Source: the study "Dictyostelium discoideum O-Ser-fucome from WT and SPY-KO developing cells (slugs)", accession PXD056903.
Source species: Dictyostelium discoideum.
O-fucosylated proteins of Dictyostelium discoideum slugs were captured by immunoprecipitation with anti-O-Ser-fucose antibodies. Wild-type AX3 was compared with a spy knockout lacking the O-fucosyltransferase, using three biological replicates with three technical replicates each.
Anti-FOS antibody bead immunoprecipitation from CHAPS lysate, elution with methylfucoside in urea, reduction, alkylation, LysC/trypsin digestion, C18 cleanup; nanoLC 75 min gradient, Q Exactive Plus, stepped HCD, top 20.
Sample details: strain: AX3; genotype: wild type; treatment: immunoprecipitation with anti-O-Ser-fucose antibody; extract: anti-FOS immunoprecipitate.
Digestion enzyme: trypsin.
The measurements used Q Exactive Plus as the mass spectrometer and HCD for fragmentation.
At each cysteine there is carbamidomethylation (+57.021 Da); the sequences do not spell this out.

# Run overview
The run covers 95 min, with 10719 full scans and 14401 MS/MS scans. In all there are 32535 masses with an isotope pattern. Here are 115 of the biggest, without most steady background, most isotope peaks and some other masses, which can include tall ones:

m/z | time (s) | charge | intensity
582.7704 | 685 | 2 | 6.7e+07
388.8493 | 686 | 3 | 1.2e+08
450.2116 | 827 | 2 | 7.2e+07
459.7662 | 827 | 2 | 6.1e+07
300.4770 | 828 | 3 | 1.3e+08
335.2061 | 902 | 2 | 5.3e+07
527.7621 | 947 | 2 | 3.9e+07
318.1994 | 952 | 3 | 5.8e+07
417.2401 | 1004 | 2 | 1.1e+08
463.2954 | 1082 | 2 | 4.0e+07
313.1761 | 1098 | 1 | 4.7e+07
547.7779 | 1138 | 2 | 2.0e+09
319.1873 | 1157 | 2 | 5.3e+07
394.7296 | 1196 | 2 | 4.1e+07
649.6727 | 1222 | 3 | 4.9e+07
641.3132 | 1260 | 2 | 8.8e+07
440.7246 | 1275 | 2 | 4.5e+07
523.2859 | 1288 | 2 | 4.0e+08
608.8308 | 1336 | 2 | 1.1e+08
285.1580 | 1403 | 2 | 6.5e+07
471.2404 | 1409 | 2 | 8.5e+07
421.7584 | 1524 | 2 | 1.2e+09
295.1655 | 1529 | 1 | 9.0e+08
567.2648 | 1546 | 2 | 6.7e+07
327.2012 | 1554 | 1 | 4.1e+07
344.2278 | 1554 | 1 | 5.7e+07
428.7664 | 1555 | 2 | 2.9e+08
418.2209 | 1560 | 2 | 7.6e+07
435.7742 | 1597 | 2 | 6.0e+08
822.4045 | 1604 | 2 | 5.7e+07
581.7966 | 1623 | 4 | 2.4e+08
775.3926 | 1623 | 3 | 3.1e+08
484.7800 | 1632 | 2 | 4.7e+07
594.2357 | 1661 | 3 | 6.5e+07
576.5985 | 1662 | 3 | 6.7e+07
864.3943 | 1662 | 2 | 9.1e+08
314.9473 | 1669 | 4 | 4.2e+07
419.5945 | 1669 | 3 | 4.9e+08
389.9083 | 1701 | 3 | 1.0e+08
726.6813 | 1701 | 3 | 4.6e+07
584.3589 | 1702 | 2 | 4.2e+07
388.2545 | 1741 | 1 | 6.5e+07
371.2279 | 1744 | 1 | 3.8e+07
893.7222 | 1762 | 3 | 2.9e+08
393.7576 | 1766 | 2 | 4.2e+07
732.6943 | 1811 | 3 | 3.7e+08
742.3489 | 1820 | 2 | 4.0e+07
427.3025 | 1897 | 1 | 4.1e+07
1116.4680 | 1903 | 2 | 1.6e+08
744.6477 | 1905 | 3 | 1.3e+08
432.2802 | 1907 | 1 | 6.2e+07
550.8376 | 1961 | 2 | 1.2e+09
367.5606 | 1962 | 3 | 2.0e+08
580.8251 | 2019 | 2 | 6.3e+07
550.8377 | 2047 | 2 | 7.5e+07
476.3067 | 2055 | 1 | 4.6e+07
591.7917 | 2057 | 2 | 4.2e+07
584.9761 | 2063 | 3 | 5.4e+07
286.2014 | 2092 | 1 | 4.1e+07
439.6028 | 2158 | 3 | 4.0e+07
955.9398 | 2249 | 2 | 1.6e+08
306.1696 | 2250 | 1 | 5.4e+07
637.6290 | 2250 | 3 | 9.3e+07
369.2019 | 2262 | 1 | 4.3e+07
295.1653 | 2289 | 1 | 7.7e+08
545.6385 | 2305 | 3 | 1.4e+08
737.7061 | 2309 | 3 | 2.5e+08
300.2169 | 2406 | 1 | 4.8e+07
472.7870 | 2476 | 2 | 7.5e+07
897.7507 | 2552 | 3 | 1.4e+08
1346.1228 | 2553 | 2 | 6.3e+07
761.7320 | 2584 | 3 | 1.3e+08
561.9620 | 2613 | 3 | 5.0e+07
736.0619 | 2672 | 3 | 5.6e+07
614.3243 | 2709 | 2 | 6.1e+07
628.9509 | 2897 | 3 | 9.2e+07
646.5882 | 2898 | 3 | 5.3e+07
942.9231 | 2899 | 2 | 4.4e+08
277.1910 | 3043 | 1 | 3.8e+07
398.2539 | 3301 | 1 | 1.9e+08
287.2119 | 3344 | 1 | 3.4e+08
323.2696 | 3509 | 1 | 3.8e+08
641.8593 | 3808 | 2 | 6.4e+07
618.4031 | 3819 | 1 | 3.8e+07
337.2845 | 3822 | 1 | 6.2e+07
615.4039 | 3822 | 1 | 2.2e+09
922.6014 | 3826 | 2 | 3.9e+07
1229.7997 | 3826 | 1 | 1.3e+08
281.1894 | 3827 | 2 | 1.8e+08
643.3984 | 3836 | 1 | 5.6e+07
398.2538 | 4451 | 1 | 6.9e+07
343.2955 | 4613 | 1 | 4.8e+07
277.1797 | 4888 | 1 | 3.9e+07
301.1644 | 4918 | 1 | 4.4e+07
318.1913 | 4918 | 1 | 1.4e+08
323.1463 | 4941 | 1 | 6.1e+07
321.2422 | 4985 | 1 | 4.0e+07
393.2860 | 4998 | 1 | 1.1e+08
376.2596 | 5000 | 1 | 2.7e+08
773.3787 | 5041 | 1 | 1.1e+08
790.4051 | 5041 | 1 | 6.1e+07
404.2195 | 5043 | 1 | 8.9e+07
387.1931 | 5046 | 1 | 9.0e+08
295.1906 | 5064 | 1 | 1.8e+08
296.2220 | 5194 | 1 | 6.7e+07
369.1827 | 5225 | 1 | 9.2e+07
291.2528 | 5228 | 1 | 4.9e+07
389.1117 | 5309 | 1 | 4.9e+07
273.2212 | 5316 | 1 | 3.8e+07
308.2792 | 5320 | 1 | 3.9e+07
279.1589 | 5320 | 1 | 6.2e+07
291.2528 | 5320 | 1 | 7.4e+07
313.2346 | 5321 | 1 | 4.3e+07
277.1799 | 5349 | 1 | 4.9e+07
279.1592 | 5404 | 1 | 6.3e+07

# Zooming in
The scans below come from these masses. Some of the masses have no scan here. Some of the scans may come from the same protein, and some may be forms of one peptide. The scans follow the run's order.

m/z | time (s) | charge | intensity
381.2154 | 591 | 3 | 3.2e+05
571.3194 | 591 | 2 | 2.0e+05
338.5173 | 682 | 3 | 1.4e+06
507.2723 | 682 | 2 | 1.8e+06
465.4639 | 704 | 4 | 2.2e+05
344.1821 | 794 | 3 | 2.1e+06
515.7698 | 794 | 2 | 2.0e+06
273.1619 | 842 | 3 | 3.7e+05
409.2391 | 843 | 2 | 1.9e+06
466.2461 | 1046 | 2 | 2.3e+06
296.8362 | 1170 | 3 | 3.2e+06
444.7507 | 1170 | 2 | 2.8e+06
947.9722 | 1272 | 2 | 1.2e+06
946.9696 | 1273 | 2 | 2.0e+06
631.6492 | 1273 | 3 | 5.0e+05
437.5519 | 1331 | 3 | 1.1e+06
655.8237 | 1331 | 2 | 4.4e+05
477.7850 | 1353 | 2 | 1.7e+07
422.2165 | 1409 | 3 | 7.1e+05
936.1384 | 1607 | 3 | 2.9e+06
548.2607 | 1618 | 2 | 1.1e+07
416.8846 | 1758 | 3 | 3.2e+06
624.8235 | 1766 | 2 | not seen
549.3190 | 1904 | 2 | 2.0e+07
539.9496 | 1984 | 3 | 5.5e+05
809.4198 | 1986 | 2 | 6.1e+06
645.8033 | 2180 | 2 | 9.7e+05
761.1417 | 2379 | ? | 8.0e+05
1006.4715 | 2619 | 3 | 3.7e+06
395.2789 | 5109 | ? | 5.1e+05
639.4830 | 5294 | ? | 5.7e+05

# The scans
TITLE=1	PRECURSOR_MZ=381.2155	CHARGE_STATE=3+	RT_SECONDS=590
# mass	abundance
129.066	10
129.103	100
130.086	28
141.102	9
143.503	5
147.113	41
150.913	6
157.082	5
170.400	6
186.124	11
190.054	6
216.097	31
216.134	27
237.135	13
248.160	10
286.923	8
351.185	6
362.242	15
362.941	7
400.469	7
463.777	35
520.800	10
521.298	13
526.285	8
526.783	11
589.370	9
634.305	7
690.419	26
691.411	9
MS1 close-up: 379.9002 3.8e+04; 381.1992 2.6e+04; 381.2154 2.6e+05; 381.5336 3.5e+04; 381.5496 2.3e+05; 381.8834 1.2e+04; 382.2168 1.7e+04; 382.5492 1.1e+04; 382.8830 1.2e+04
Interpretation: TNVHTGGISKK
P(correct): 95%
Annotated peaks:
129.103 y1-H2O
130.086 y1-NH3
147.113 y1
216.097 b2
216.134 int SK
237.135 int VH
362.242 y3
463.777 y9 2+
520.800 y10 2+
589.370 y6
690.419 y7

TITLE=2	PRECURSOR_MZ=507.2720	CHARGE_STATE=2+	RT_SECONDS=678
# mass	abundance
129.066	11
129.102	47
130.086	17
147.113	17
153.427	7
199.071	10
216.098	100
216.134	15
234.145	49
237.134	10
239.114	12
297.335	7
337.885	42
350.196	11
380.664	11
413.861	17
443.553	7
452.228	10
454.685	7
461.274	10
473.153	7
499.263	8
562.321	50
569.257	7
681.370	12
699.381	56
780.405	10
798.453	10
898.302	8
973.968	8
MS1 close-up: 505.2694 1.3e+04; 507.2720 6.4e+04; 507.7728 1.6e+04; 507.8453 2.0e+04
Compared with scan 1, this peptide measures about 128.10 Da lighter. The peaks in common include that scan's b2 and y1. Moved by the same mass: scan 1's y3 to 234.145 (y2 here), y6 to 461.274 (y5 here), y7 to 562.321 (y6 here).
Interpretation: TNVHTGGISK
P(correct): 99%
Annotated peaks:
129.102 y1-H2O
130.086 y1-NH3
147.113 y1
199.071 b2-NH3
216.098 b2
216.134 y2-H2O
234.145 y2
237.134 int VH
239.114 int HT
350.196 y7 2+
452.228 b4
461.274 y5
562.321 y6
681.370 y7-H2O
699.381 y7
780.405 b8
798.453 y8

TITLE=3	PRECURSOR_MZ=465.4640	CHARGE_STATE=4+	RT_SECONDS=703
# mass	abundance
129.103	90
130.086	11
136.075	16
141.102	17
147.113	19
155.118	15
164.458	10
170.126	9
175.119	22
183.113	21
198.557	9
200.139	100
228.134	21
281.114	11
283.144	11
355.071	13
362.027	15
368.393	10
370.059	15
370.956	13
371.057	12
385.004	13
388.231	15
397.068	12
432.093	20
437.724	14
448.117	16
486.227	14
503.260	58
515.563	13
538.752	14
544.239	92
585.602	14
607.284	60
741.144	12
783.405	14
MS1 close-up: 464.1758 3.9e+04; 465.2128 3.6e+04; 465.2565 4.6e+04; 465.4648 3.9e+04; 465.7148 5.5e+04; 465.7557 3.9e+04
Interpretation: NLSSNEHSDNEKDVNR as its M+1 isotope
P(correct): 99%
Annotated peaks:
175.119 y1
200.139 a2
228.134 b2
388.231 y3
437.724 y7 2+
503.260 y4
538.752 y9 2+
544.239 y14 3+
607.284 y10 2+

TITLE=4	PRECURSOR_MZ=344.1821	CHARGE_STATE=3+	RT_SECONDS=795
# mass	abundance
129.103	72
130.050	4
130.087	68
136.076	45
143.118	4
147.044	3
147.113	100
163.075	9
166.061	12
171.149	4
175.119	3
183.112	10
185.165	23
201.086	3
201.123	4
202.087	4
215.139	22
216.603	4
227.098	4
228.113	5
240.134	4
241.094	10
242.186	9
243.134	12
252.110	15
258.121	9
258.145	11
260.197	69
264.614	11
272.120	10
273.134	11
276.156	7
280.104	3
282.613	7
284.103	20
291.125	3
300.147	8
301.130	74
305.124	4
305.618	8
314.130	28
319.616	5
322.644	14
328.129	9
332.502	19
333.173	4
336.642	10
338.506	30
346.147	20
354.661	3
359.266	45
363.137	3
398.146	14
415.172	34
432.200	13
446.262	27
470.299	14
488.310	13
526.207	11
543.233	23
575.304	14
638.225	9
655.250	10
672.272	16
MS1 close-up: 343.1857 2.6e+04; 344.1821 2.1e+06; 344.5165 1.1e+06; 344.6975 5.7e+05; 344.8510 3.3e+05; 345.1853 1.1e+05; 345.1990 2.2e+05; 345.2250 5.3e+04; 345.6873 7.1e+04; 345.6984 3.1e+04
Interpretation: YHNQEVIK
P(correct): 99%
Annotated peaks:
129.103 y1-H2O
130.087 y1-NH3
136.076 immonium Y
147.113 y1
242.186 y2-H2O
252.110 int HN
260.197 y2
272.120 b4 2+
273.134 a2
301.130 b2
328.129 b5-NH3 2+
336.642 b5 2+
338.506 p-NH3 3+
359.266 y3
398.146 b3-NH3
415.172 b3
470.299 y4-H2O
488.310 y4
526.207 b4-NH3
543.233 b4
655.250 b5-NH3
672.272 b5

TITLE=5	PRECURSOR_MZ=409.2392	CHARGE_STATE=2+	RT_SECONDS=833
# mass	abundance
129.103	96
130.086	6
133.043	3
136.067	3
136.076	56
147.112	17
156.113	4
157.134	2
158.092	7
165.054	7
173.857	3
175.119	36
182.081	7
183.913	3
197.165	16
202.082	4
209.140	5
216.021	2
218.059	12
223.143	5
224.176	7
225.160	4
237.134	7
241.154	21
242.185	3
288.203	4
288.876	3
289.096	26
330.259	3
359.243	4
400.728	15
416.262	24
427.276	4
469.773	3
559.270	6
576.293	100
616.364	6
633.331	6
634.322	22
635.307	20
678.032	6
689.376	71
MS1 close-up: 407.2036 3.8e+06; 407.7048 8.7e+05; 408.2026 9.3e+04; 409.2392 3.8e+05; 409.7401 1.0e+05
Interpretation: KLCGALR
P(correct): 99%
Annotated peaks:
133.043 immonium C(cam)
158.092 y1-NH3
175.119 y1
218.059 int CG
224.176 b2-H2O
225.160 b2-NH3
242.185 b2
288.203 y2
289.096 int CGA
359.243 y3
400.728 p-NH3 2+
416.262 y4
559.270 y5-NH3
576.293 y5
689.376 y6

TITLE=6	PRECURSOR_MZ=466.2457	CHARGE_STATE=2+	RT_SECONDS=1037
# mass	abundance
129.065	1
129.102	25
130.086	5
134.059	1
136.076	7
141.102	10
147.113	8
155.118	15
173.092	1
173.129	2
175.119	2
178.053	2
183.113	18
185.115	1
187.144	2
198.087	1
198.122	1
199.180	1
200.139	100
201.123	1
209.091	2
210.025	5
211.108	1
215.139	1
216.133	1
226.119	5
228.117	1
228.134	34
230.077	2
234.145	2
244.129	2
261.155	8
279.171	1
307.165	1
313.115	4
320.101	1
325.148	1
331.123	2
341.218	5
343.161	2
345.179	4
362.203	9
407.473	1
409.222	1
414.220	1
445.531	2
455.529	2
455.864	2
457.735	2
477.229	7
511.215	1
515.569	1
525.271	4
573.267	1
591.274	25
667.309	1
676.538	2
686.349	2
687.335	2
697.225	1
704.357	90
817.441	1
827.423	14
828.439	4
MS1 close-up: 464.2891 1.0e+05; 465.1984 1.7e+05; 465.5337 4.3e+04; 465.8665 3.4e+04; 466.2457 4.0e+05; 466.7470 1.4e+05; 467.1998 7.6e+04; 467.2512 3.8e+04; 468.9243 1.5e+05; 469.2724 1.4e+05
Interpretation: NIINDTNK
P(correct): 99%
Annotated peaks:
129.102 y1-H2O
130.086 y1-NH3
147.113 y1
200.139 a2
211.108 b2-NH3
228.134 b2
230.077 int ND
244.129 y2-NH3
261.155 y2
313.115 int NDT-H2O
331.123 int NDT
341.218 b3
343.161 int IND
345.179 y3-NH3
362.203 y3
409.222 y7 2+
457.735 p-NH3 2+
477.229 y4
573.267 y5-H2O
591.274 y5
686.349 y6-H2O
687.335 y6-NH3
704.357 y6
817.441 y7

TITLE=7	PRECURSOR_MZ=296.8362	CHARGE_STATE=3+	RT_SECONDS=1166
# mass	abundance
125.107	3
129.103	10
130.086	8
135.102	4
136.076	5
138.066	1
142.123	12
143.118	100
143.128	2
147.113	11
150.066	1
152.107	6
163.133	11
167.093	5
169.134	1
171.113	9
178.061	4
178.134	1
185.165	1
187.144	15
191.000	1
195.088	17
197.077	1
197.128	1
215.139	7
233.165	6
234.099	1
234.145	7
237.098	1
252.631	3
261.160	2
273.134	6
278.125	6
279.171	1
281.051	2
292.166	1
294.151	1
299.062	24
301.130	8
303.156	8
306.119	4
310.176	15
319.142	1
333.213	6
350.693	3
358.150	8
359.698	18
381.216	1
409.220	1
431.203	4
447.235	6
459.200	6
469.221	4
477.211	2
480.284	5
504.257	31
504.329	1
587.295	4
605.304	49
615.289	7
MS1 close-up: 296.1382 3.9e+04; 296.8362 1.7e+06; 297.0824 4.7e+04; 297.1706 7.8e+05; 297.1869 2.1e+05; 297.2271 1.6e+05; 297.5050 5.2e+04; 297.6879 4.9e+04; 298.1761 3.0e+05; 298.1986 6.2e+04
Interpretation: GILTGHYK
P(correct): 99%
Annotated peaks:
129.103 y1-H2O
130.086 y1-NH3
136.076 immonium Y
143.118 a2
147.113 y1
167.093 int GH-CO
171.113 b2
187.144 int LT-CO
195.088 int GH
197.128 int LT-H2O
215.139 int LT
252.631 y4 2+
273.134 int HY-CO
292.166 y2-H2O
294.151 y5-H2O 2+
301.130 int HY
303.156 y5 2+
310.176 y2
350.693 y6-H2O 2+
358.150 int GHY
359.698 y6 2+
409.220 int LTGH
447.235 y3
459.200 int TGHY
504.257 y4
587.295 y5-H2O
605.304 y5

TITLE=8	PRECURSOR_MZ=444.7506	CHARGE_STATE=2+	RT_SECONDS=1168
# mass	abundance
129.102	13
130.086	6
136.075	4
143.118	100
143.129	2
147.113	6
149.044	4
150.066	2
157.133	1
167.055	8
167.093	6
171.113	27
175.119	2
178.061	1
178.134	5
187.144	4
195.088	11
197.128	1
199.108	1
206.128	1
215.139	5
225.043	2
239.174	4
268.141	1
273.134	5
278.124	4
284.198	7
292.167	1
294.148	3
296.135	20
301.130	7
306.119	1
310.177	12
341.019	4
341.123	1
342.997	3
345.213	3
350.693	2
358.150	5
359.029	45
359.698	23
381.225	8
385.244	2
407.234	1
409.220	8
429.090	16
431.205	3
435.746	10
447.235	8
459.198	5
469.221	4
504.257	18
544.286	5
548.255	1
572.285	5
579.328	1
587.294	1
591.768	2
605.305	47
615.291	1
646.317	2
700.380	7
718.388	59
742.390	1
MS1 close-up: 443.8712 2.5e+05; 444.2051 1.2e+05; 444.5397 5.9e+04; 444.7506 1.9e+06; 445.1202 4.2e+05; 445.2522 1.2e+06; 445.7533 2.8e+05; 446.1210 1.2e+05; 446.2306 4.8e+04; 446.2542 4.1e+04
The same neutral mass as scan 7, in a different charge state and at about the same time. The peaks in common include that scan's b2, y1, y2, y3, y4, y5 and y6 2+.
Interpretation: GILTGHYK
P(correct): 99%
Annotated peaks:
129.102 y1-H2O
130.086 y1-NH3
136.075 immonium Y
143.118 a2
147.113 y1
167.093 int GH-CO
171.113 b2
187.144 int LT-CO
195.088 int GH
197.128 int LT-H2O
215.139 int LT
273.134 int HY-CO
278.124 int TGH-H2O
284.198 b3
292.167 y2-H2O
294.148 y5-H2O 2+
296.135 int TGH
301.130 int HY
310.177 y2
350.693 y6-H2O 2+
358.150 int GHY
359.698 y6 2+
385.244 b4
407.234 y7-H2O 2+
409.220 int LTGH
435.746 p-H2O 2+
447.235 y3
459.198 int TGHY
504.257 y4
579.328 b6
587.294 y5-H2O
605.305 y5
700.380 y6-H2O
718.388 y6
742.390 b7

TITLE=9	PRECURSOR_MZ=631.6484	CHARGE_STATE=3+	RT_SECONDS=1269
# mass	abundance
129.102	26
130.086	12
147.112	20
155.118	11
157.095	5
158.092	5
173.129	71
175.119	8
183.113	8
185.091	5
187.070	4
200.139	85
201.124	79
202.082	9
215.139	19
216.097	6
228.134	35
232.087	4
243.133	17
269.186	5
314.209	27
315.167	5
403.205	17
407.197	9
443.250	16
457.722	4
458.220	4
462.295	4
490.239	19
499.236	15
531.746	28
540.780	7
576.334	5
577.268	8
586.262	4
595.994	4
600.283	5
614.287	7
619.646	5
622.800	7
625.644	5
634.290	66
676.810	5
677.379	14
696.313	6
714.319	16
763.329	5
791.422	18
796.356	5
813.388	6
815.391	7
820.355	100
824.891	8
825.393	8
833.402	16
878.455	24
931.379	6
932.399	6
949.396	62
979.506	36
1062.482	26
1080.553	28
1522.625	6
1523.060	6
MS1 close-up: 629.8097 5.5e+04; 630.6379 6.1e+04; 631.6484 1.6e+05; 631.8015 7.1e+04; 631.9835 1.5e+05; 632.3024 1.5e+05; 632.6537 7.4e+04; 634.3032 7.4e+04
Interpretation: NINGNSNVTTSNTNTTIK
P(correct): 99%
Annotated peaks:
129.102 y1-H2O
130.086 y1-NH3
147.112 y1
200.139 a2
228.134 b2
315.167 int NVT
462.295 y4
540.780 y10 2+
576.334 y5
600.283 b6
625.644 p-H2O 3+
677.379 y6
696.313 b7-H2O
714.319 b7
791.422 y7
796.356 b8-NH3
813.388 b8
824.891 y16-NH3 2+
825.393 y16-NH3 2+ isotope
833.402 y16 2+
878.455 y8
979.506 y9
1080.553 y10

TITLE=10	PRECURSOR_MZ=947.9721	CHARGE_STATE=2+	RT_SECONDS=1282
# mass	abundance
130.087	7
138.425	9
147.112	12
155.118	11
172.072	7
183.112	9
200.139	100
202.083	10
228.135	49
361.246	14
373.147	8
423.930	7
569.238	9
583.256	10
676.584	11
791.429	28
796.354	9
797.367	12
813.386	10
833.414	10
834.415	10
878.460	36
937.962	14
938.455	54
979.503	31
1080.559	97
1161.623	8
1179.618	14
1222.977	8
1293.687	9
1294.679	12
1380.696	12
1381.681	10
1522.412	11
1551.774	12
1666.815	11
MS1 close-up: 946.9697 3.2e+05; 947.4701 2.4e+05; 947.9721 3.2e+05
Interpretation: NINGNSNVTTSNTNTTIK as its M+2 isotope
P(correct): 99%
Annotated peaks:
130.087 y1-NH3
147.112 y1
172.072 int NG
200.139 a2
202.083 int NS
228.135 b2
361.246 y3
373.147 int NGNS
583.256 b6-NH3
791.429 y7
796.354 b8-NH3
813.386 b8
833.414 y16 2+
878.460 y8
937.962 p-H2O 2+
938.455 p-NH3 2+
979.503 y9
1080.559 y10
1161.623 y11-H2O
1179.618 y11
1293.687 y12
1294.679 y12 isotope
1380.696 y13
1551.774 y15

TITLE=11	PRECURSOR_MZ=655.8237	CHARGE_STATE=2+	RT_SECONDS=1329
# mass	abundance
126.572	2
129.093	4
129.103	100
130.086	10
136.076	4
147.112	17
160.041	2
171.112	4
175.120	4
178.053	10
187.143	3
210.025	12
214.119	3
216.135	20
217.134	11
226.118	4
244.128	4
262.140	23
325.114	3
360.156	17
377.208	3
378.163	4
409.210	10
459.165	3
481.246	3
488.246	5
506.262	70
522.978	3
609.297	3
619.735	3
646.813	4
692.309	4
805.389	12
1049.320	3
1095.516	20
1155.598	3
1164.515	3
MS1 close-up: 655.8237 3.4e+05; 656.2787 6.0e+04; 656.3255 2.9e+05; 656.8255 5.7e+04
Interpretation: SKGGTCTIPFDK
P(correct): 99%
Annotated peaks:
129.103 y1-H2O
130.086 y1-NH3
147.112 y1
216.135 b2
244.128 y2-H2O
262.140 y2
360.156 int PFD
409.210 y3
506.262 y4
692.309 b7
805.389 b8
1095.516 y10

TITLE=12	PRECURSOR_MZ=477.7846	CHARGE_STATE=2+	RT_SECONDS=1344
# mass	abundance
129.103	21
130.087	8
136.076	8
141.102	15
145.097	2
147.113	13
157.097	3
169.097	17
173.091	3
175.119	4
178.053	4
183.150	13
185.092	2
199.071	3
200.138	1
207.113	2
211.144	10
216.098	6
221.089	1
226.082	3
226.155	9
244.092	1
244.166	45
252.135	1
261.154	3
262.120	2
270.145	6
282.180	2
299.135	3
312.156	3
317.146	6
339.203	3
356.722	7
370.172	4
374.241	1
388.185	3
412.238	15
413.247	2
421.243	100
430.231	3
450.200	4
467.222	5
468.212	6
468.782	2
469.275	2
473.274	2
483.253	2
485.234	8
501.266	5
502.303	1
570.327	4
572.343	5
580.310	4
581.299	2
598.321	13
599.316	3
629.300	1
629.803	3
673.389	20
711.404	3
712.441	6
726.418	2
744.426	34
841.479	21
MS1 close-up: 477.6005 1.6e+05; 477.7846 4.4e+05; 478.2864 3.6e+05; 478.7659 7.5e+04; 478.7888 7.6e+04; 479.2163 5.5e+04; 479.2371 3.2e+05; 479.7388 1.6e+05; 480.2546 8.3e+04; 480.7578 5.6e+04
Interpretation: IPATTNIPK
P(correct): 99%
Annotated peaks:
129.103 y1-H2O
130.087 y1-NH3
141.102 int PA-CO
145.097 int AT-CO
147.113 y1
169.097 int PA
173.091 int AT
183.150 a2
211.144 b2
216.098 int TN
226.155 y2-H2O
244.166 y2
252.135 int PAT-H2O
270.145 int PAT
282.180 b3
299.135 int TTN-H2O
317.146 int TTN
388.185 int ATTN
412.238 y8-H2O 2+
421.243 y8 2+
430.231 int TTNI
468.782 p-H2O 2+
469.275 p-NH3 2+
485.234 int PATTN
570.327 a6
572.343 y5
580.310 b6-H2O
581.299 b6-NH3
598.321 b6
673.389 y6
711.404 b7
726.418 y7-H2O
744.426 y7
841.479 y8

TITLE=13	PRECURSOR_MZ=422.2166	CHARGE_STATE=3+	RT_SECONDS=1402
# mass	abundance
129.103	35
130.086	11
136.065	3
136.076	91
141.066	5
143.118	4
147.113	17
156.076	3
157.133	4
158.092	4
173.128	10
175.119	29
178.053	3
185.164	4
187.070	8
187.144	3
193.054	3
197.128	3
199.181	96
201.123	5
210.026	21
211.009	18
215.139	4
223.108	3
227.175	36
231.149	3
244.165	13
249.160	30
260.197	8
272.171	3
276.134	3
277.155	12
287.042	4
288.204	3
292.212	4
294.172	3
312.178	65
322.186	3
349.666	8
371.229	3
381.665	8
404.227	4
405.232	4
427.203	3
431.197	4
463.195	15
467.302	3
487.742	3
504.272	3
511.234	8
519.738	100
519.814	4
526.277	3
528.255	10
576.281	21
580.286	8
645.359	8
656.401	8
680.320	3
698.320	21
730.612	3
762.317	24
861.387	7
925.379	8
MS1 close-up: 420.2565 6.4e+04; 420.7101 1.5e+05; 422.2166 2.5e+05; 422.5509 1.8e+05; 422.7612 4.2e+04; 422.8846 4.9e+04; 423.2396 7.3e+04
Interpretation: IILYSM(ox)TDHR
P(correct): 99%
Annotated peaks:
136.076 immonium Y
158.092 y1-NH3
175.119 y1
199.181 a2
227.175 b2
249.160 int LY-CO
277.155 int LY
312.178 y2
349.666 y6-CH4SO 2+
381.665 y6 2+
427.203 y3
431.197 y7-CH4SO 2+
463.195 y7 2+
487.742 y8-CH4SO 2+
511.234 y4-NH3
519.738 y8 2+
528.255 y4
576.281 y9 2+
698.320 y6-CH4SO
762.317 y6
861.387 y7-CH4SO
925.379 y7

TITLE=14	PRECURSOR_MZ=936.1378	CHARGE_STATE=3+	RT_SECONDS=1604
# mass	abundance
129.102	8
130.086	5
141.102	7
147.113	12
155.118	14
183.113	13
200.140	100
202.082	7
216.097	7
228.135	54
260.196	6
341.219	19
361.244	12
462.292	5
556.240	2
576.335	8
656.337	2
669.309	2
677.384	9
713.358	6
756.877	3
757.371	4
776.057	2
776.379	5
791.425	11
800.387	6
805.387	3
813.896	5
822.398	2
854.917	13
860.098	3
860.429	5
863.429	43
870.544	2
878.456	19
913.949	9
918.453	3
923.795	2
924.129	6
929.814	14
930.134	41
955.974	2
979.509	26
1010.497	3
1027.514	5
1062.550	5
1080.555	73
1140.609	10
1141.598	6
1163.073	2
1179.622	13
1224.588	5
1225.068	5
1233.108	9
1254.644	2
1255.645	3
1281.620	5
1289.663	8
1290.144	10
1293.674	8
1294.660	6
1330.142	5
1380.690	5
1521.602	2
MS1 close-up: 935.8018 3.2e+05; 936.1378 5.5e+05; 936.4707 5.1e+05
Interpretation: NIINDTNKNINGNSNVTTSNTNTTIK as its M+1 isotope
P(correct): 99%
Annotated peaks:
129.102 y1-H2O
130.086 y1-NH3
147.113 y1
200.140 a2
202.082 int NS
216.097 int TN
228.135 b2
260.196 y2
341.219 b3
361.244 y3
462.292 y4
576.335 y5
656.337 b12 2+
677.384 y6
713.358 b13 2+
756.877 b14 2+
776.379 y15 2+
791.425 y7
805.387 b15-NH3 2+
813.896 b15 2+
822.398 y23 3+
854.917 b16-NH3 2+
860.098 y24 3+
860.429 y24 3+ isotope
863.429 b16 2+
878.456 y8
913.949 b17 2+
930.134 p-NH3 3+
955.974 b18-NH3 2+
979.509 y9
1010.497 b9-NH3
1027.514 b9
1062.550 y10-H2O
1080.555 y10
1140.609 b10
1179.622 y11
1224.588 y23-NH3 2+
1233.108 y23 2+
1254.644 b11
1255.645 b11 isotope
1293.674 y12
1330.142 b25 2+
1380.690 y13

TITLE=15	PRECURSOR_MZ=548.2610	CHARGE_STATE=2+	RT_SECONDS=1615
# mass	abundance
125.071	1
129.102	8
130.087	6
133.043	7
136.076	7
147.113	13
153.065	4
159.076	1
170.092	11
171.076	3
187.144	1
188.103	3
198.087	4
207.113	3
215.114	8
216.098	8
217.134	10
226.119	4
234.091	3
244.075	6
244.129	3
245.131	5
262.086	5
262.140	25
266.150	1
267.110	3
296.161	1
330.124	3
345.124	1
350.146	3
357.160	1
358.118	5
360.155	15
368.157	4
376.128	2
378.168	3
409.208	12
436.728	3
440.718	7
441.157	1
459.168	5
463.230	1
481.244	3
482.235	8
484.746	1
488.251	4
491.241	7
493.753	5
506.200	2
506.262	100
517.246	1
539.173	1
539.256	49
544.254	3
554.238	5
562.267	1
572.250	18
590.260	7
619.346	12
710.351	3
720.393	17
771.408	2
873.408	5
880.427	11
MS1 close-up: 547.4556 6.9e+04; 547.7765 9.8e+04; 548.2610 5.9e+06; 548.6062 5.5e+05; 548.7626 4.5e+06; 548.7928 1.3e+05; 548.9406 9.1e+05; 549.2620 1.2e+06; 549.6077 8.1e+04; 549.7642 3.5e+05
Compared with scan 11, this peptide measures about 215.13 Da lighter. Shared peaks include scan 11's y1, y2, y3 and y4. Shifted by that mass: that scan's b8 to 590.260 (b6 here).
Interpretation: GGTCTIPFDK
P(correct): 99%
Annotated peaks:
129.102 y1-H2O
130.087 y1-NH3
133.043 immonium C(cam)
147.113 y1
159.076 int GT
188.103 a3
198.087 b3-H2O
216.098 b3
217.134 int PF-CO
234.091 int TC-CO
244.075 int TC-H2O
244.129 y2-H2O
245.131 int PF
262.086 int TC
262.140 y2
358.118 b4-H2O
360.155 int PFD
376.128 b4
409.208 y3
440.718 y7 2+
459.168 b5-H2O
482.235 y8-H2O 2+
488.251 y4-H2O
491.241 y8 2+
506.262 y4
539.256 p-H2O 2+
562.267 a6
572.250 b6-H2O
590.260 b6
619.346 y5
720.393 y6
880.427 y7

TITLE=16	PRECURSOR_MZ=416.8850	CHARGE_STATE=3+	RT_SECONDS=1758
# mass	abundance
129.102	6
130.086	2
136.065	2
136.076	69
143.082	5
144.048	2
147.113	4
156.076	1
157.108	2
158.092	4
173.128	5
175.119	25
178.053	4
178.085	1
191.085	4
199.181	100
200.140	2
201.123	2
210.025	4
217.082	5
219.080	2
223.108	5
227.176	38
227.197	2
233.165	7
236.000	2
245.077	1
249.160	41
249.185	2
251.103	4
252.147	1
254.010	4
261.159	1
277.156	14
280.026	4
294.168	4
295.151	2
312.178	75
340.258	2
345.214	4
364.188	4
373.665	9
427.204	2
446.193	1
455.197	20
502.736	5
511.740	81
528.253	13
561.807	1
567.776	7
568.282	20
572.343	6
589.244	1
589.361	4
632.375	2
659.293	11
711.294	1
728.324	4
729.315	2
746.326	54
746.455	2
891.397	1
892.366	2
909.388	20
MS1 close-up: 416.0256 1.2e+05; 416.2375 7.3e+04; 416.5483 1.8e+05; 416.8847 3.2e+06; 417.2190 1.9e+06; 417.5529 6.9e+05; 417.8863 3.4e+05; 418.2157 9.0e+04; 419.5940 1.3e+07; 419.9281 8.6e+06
Relative to scan 13, the neutral mass is about 15.99 Da lighter. Shared peaks include scan 13's b2, y1, y2, y3 and y4. Moved by the same mass, divided by the ion's charge: that scan's y6 to 746.326, y6 2+ to 373.665, y7 to 909.388, y7 2+ to 455.197, y8 2+ to 511.740.
Interpretation: IILYSMTDHR
P(correct): 99%
Annotated peaks:
136.076 immonium Y
157.108 y1-H2O
158.092 y1-NH3
175.119 y1
191.085 int SM-CO
199.181 a2
217.082 int TD
219.080 int SM
223.108 int YS-CO
227.176 b2
249.160 int LY-CO
251.103 int YS
277.156 int LY
294.168 y2-H2O
295.151 y2-NH3
312.178 y2
340.258 b3
364.188 int LYS
373.665 y6 2+
427.204 y3
446.193 y7-H2O 2+
455.197 y7 2+
502.736 y8-H2O 2+
511.740 y8 2+
528.253 y4
568.282 y9 2+
572.343 b5-H2O
659.293 y5
746.326 y6
892.366 y7-NH3
909.388 y7

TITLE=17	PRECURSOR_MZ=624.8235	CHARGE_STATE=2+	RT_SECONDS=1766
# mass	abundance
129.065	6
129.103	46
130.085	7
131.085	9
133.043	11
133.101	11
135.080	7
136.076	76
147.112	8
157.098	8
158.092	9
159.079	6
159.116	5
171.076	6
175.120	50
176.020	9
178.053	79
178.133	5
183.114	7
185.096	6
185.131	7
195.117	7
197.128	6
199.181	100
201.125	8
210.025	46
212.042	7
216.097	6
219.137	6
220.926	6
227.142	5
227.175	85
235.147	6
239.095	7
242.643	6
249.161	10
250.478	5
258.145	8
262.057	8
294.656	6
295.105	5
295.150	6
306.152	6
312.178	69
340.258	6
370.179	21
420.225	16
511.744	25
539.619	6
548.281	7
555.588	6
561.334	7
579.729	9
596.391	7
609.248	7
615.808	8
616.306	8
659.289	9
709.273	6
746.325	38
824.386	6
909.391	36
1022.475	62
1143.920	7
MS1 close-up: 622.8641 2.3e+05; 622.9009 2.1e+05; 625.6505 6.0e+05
The same neutral mass as scan 16, in a different charge state and at about the same time. Shared peaks include scan 16's b2, b3, y1, y2, y5, y6, y7 and y8 2+.
Interpretation: IILYSMTDHR
P(correct): 99%
Annotated peaks:
136.076 immonium Y
158.092 y1-NH3
175.120 y1
199.181 a2
227.175 b2
295.150 y2-NH3
312.178 y2
340.258 b3
511.744 y8 2+
616.306 p-NH3 2+
659.289 y5
746.325 y6
909.391 y7
1022.475 y8

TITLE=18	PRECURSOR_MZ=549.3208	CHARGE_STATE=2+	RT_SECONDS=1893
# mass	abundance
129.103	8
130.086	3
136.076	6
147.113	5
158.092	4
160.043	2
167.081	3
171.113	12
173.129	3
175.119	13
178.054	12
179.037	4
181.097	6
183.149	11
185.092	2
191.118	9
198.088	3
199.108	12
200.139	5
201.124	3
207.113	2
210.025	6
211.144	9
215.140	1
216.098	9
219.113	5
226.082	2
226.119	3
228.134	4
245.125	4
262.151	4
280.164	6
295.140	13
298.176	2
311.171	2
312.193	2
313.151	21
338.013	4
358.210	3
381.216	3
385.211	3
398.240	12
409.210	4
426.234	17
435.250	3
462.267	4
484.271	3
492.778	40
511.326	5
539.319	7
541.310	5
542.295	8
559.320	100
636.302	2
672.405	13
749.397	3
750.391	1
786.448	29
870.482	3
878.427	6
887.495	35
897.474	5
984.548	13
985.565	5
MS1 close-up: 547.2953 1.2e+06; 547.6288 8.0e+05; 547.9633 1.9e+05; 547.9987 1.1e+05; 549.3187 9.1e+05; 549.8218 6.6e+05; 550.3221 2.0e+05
Interpretation: IPTNIPSLSR
P(correct): 99%
Annotated peaks:
158.092 y1-NH3
167.081 int PS-H2O
171.113 int PT-CO
173.129 int SL-CO
175.119 y1
181.097 int PT-H2O
183.149 a2
185.092 int PS
198.088 int TN-H2O
199.108 int PT
200.139 int NI-CO
201.124 int SL
211.144 b2
216.098 int TN
228.134 int NI
245.125 y2-NH3
262.151 y2
280.164 y5 2+
295.140 int PTN-H2O
298.176 int IPS
312.193 b3
313.151 int PTN
358.210 y3-NH3
385.211 y7-NH3 2+
398.240 a4
409.210 b4-NH3
426.234 b4
435.250 y8-H2O 2+
462.267 y4
492.778 y9 2+
511.326 a5
539.319 b5
541.310 y5-H2O
542.295 y5-NH3
559.320 y5
672.405 y6
786.448 y7
887.495 y8
984.548 y9

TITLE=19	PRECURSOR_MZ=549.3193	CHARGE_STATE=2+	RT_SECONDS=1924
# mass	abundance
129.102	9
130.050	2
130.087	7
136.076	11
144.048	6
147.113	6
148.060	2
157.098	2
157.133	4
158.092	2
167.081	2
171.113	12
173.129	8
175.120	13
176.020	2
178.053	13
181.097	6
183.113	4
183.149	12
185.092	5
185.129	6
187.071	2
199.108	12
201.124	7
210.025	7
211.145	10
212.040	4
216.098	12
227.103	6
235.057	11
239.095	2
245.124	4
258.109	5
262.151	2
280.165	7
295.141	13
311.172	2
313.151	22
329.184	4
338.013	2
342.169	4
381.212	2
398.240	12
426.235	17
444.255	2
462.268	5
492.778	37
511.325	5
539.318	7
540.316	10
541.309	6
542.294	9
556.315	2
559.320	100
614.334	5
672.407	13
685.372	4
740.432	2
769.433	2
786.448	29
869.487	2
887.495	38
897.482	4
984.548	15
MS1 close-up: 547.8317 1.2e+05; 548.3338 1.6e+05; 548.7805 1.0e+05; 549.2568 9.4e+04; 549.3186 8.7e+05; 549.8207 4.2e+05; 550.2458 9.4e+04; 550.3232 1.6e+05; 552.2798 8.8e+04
The same precursor as scan 18. Recurring here: that scan's y4, y5, y5 2+, y6, y7, y8, y9 and y9 2+.
Interpretation: IPTNIPSLSR
P(correct): 99%
Annotated peaks:
157.098 int PS-CO
158.092 y1-NH3
167.081 int PS-H2O
171.113 int PT-CO
173.129 int SL-CO
175.120 y1
181.097 int PT-H2O
183.113 int SL-H2O
183.149 a2
185.092 int PS
199.108 int PT
201.124 int SL
211.145 b2
216.098 int TN
245.124 y2-NH3
262.151 y2
280.165 y5 2+
295.141 int PTN-H2O
311.172 int TNI-H2O
313.151 int PTN
329.184 int TNI
398.240 a4
426.235 b4
444.255 y8 2+
462.268 y4
492.778 y9 2+
511.325 a5
539.318 b5
540.316 p-H2O 2+
541.309 y5-H2O
542.294 y5-NH3
559.320 y5
672.407 y6
786.448 y7
869.487 y8-H2O
887.495 y8
984.548 y9

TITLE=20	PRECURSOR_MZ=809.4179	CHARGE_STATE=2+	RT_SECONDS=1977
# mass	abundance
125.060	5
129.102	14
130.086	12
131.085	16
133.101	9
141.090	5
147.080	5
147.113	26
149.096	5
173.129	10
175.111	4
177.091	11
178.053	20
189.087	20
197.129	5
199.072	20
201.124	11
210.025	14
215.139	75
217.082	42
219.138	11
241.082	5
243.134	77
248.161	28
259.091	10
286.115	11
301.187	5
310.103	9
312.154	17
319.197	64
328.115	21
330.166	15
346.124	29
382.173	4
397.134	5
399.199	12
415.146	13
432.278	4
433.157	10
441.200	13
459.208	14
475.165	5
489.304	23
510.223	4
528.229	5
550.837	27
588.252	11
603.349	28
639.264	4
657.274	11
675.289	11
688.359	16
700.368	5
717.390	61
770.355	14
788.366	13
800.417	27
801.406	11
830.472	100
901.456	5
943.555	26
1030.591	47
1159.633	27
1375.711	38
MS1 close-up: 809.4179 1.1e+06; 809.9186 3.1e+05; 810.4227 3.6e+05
Interpretation: IESEESILNNGIATK
P(correct): 99%
Annotated peaks:
129.102 y1-H2O
130.086 y1-NH3
147.113 y1
173.129 int SI-CO
189.087 int ES-CO
199.072 int ES-H2O
201.124 int SI
215.139 a2
217.082 int ES
241.082 int EE-H2O
243.134 b2
248.161 y2
259.091 int EE
286.115 int NNG
301.187 y3-H2O
312.154 b3-H2O
319.197 y3
328.115 int ESE-H2O
330.166 b3
346.124 int ESE
399.199 int LNNG
432.278 y4
433.157 int SEES
441.200 b4-H2O
459.208 b4
475.165 int ESEE
489.304 y5
588.252 b5
603.349 y6
657.274 b6-H2O
675.289 b6
688.359 y13 2+
700.368 y7-NH3
717.390 y7
770.355 b7-H2O
788.366 b7
800.417 p-H2O 2+
830.472 y8
901.456 b8
943.555 y9
1030.591 y10
1159.633 y11
1375.711 y13

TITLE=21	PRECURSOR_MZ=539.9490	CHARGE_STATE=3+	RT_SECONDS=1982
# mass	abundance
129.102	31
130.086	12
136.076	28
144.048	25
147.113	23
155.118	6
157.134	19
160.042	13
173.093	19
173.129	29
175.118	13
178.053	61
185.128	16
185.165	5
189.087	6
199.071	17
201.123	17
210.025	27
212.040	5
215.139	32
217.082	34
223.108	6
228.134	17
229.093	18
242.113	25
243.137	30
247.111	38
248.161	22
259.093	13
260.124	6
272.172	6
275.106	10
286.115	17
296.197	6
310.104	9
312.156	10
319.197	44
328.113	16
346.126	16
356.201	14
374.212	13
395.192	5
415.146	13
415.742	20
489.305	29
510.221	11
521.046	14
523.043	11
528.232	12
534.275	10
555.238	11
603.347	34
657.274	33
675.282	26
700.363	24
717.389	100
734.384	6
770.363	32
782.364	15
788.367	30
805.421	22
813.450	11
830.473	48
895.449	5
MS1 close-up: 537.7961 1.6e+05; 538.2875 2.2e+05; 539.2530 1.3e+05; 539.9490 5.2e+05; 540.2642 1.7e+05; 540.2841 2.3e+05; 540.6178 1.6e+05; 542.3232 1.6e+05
Same neutral mass as scan 20, at another charge and at about the same time. Shared peaks include that scan's b7, y1, y2, y3, y5, y6, y7 and y8.
Interpretation: IESEESILNNGIATK
P(correct): 99%
Annotated peaks:
129.102 y1-H2O
130.086 y1-NH3
147.113 y1
157.134 int IA-CO
173.093 int AT
173.129 int SI-CO
185.128 int IA
189.087 int ES-CO
199.071 int ES-H2O
201.123 int SI
215.139 a2
217.082 int ES
228.134 int LN
229.093 int NN
243.137 b2
248.161 y2
259.093 int EE
286.115 int NNG
312.156 b3-H2O
319.197 y3
328.113 int ESE-H2O
346.126 int ESE
415.742 y8 2+
489.305 y5
534.275 p-NH3 3+
603.347 y6
657.274 b6-H2O
675.282 b6
700.363 y7-NH3
717.389 y7
770.363 b7-H2O
788.367 b7
813.450 y8-NH3
830.473 y8

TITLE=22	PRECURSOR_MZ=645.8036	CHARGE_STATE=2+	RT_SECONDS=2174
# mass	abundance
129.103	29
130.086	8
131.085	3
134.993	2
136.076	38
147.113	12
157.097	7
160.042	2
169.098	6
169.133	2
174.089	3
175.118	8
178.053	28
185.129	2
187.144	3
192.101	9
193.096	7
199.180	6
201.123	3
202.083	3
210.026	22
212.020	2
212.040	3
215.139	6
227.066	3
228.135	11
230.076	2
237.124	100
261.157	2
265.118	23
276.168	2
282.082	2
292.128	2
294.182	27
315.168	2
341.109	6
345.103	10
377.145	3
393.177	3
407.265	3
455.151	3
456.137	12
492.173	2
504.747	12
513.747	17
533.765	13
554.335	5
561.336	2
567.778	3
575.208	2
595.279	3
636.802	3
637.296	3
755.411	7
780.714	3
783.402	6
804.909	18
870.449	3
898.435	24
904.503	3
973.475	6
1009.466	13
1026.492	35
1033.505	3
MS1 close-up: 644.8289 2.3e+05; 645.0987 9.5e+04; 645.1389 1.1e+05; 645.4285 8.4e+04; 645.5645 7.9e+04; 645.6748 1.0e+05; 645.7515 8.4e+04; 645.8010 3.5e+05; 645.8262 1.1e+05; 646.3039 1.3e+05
Interpretation: TYQDNDFIFK
P(correct): 99%
Annotated peaks:
129.103 y1-H2O
130.086 y1-NH3
136.076 immonium Y
147.113 y1
202.083 int DN-CO
230.076 int DN
237.124 a2
265.118 b2
292.128 int YQ
294.182 y2
345.103 int DND
377.145 int NDF
393.177 b3
407.265 y3
492.173 int DNDF
504.747 y8-H2O 2+
513.747 y8 2+
554.335 y4
595.279 y9 2+
636.802 p-H2O 2+
637.296 p-NH3 2+
783.402 y6
898.435 y7
1009.466 y8-NH3
1026.492 y8

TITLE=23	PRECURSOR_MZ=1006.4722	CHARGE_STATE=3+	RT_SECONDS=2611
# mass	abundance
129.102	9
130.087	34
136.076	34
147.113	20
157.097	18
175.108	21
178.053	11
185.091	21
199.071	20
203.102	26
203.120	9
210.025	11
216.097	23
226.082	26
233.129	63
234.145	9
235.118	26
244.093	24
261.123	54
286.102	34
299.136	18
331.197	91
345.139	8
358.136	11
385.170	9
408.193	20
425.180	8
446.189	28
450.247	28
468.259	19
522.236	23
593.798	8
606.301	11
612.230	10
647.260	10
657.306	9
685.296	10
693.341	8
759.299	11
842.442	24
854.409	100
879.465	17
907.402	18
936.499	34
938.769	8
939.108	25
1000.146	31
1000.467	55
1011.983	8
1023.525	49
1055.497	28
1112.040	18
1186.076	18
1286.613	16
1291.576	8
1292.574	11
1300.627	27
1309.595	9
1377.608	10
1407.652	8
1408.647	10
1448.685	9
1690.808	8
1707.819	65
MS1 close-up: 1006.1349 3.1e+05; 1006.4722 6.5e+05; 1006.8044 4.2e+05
Interpretation: TTNENSFLSESVPYFNYSGPSNIHPSK as its M+1 isotope
P(correct): 99%
Annotated peaks:
129.102 y1-H2O
130.087 y1-NH3
136.076 immonium Y
147.113 y1
157.097 y3-H2O 2+
175.108 a2
185.091 b2-H2O
203.102 b2
216.097 int TN
226.082 int NE-H2O
233.129 int PY-CO
234.145 y2
235.118 int HP
244.093 int NE
261.123 int PY
299.136 b3-H2O
331.197 y3
345.139 int TNE
358.136 int NEN
408.193 int PYF
425.180 int YFN
446.189 b4
450.247 y4-H2O
468.259 y4
522.236 int PYFN
593.798 y11 2+
647.260 b6
685.296 int PYFNY
854.409 y15 2+
879.465 y8
907.402 b8
936.499 y9
938.769 y25 3+
939.108 y25 3+ isotope
1000.146 p-H2O 3+
1000.467 p-NH3 3+
1011.983 y18 2+
1023.525 y10
1055.497 y19 2+
1112.040 y20 2+
1291.576 b12-H2O
1292.574 b12-NH3
1300.627 y12
1309.595 b12
1407.652 y25 2+
1690.808 y15-NH3
1707.819 y15

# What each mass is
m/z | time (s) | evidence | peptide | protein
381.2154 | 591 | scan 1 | TNVHTGGISKK | Uncharacterized protein (Q55G46)
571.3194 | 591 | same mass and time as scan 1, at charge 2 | TNVHTGGISKK | Uncharacterized protein (Q55G46)
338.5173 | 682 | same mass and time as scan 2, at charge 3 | TNVHTGGISK | Uncharacterized protein (Q55G46)
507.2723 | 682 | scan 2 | TNVHTGGISK | Uncharacterized protein (Q55G46)
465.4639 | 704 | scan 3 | NLSSNEHSDNEKDVNR as its M+1 isotope | Uncharacterized protein (Q55G46)
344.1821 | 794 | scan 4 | YHNQEVIK | Uncharacterized protein (Q55G46)
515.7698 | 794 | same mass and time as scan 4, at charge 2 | YHNQEVIK | Uncharacterized protein (Q55G46)
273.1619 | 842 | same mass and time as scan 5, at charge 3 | KLCGALR | Uncharacterized protein (Q55G46)
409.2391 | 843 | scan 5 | KLCGALR | Uncharacterized protein (Q55G46)
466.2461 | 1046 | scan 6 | NIINDTNK | Uncharacterized protein (Q55G46)
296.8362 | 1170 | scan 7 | GILTGHYK | Uncharacterized protein (Q55G46)
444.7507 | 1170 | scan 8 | GILTGHYK | Uncharacterized protein (Q55G46)
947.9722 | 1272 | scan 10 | NINGNSNVTTSNTNTTIK as its M+2 isotope | Uncharacterized protein (Q55G46)
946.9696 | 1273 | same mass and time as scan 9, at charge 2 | NINGNSNVTTSNTNTTIK | Uncharacterized protein (Q55G46)
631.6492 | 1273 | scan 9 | NINGNSNVTTSNTNTTIK | Uncharacterized protein (Q55G46)
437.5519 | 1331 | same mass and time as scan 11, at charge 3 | SKGGTCTIPFDK | Uncharacterized protein (Q55G46)
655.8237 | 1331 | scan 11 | SKGGTCTIPFDK | Uncharacterized protein (Q55G46)
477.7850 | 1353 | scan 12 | IPATTNIPK | Uncharacterized protein (Q55G46)
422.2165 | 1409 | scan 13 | IILYSM(ox)TDHR | Uncharacterized protein (Q55G46)
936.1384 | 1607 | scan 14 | NIINDTNKNINGNSNVTTSNTNTTIK as its M+1 isotope | Uncharacterized protein (Q55G46)
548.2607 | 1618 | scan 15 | GGTCTIPFDK | Uncharacterized protein (Q55G46)
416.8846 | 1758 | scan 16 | IILYSMTDHR | Uncharacterized protein (Q55G46)
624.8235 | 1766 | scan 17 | IILYSMTDHR | Uncharacterized protein (Q55G46)
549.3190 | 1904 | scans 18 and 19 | IPTNIPSLSR | Uncharacterized protein (Q55G46)
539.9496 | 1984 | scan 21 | IESEESILNNGIATK | Uncharacterized protein (Q55G46)
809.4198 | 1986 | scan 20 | IESEESILNNGIATK | Uncharacterized protein (Q55G46)
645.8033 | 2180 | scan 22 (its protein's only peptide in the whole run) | TYQDNDFIFK | BP74 N-terminal domain-containing protein (Q55BW8) (rests on one peptide)
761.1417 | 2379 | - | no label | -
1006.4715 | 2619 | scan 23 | TTNENSFLSESVPYFNYSGPSNIHPSK as its M+1 isotope | Uncharacterized protein (Q55G46)
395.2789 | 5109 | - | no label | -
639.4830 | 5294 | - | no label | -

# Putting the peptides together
- Scans 1, 2, 3, 4, 5, 6, 7, 8, 9, 10, 11, 12, 13, 14, 15, 16, 17, 18, 19, 20, 21 and 23: 16 peptides of Uncharacterized protein (DDB_G0267828, Q55G46). These scans cover residues 117-126, 155-169, 209-216, 294-320, 333-351, 354-361, 427-442, 512-537 and 646-675 of its 827 residues.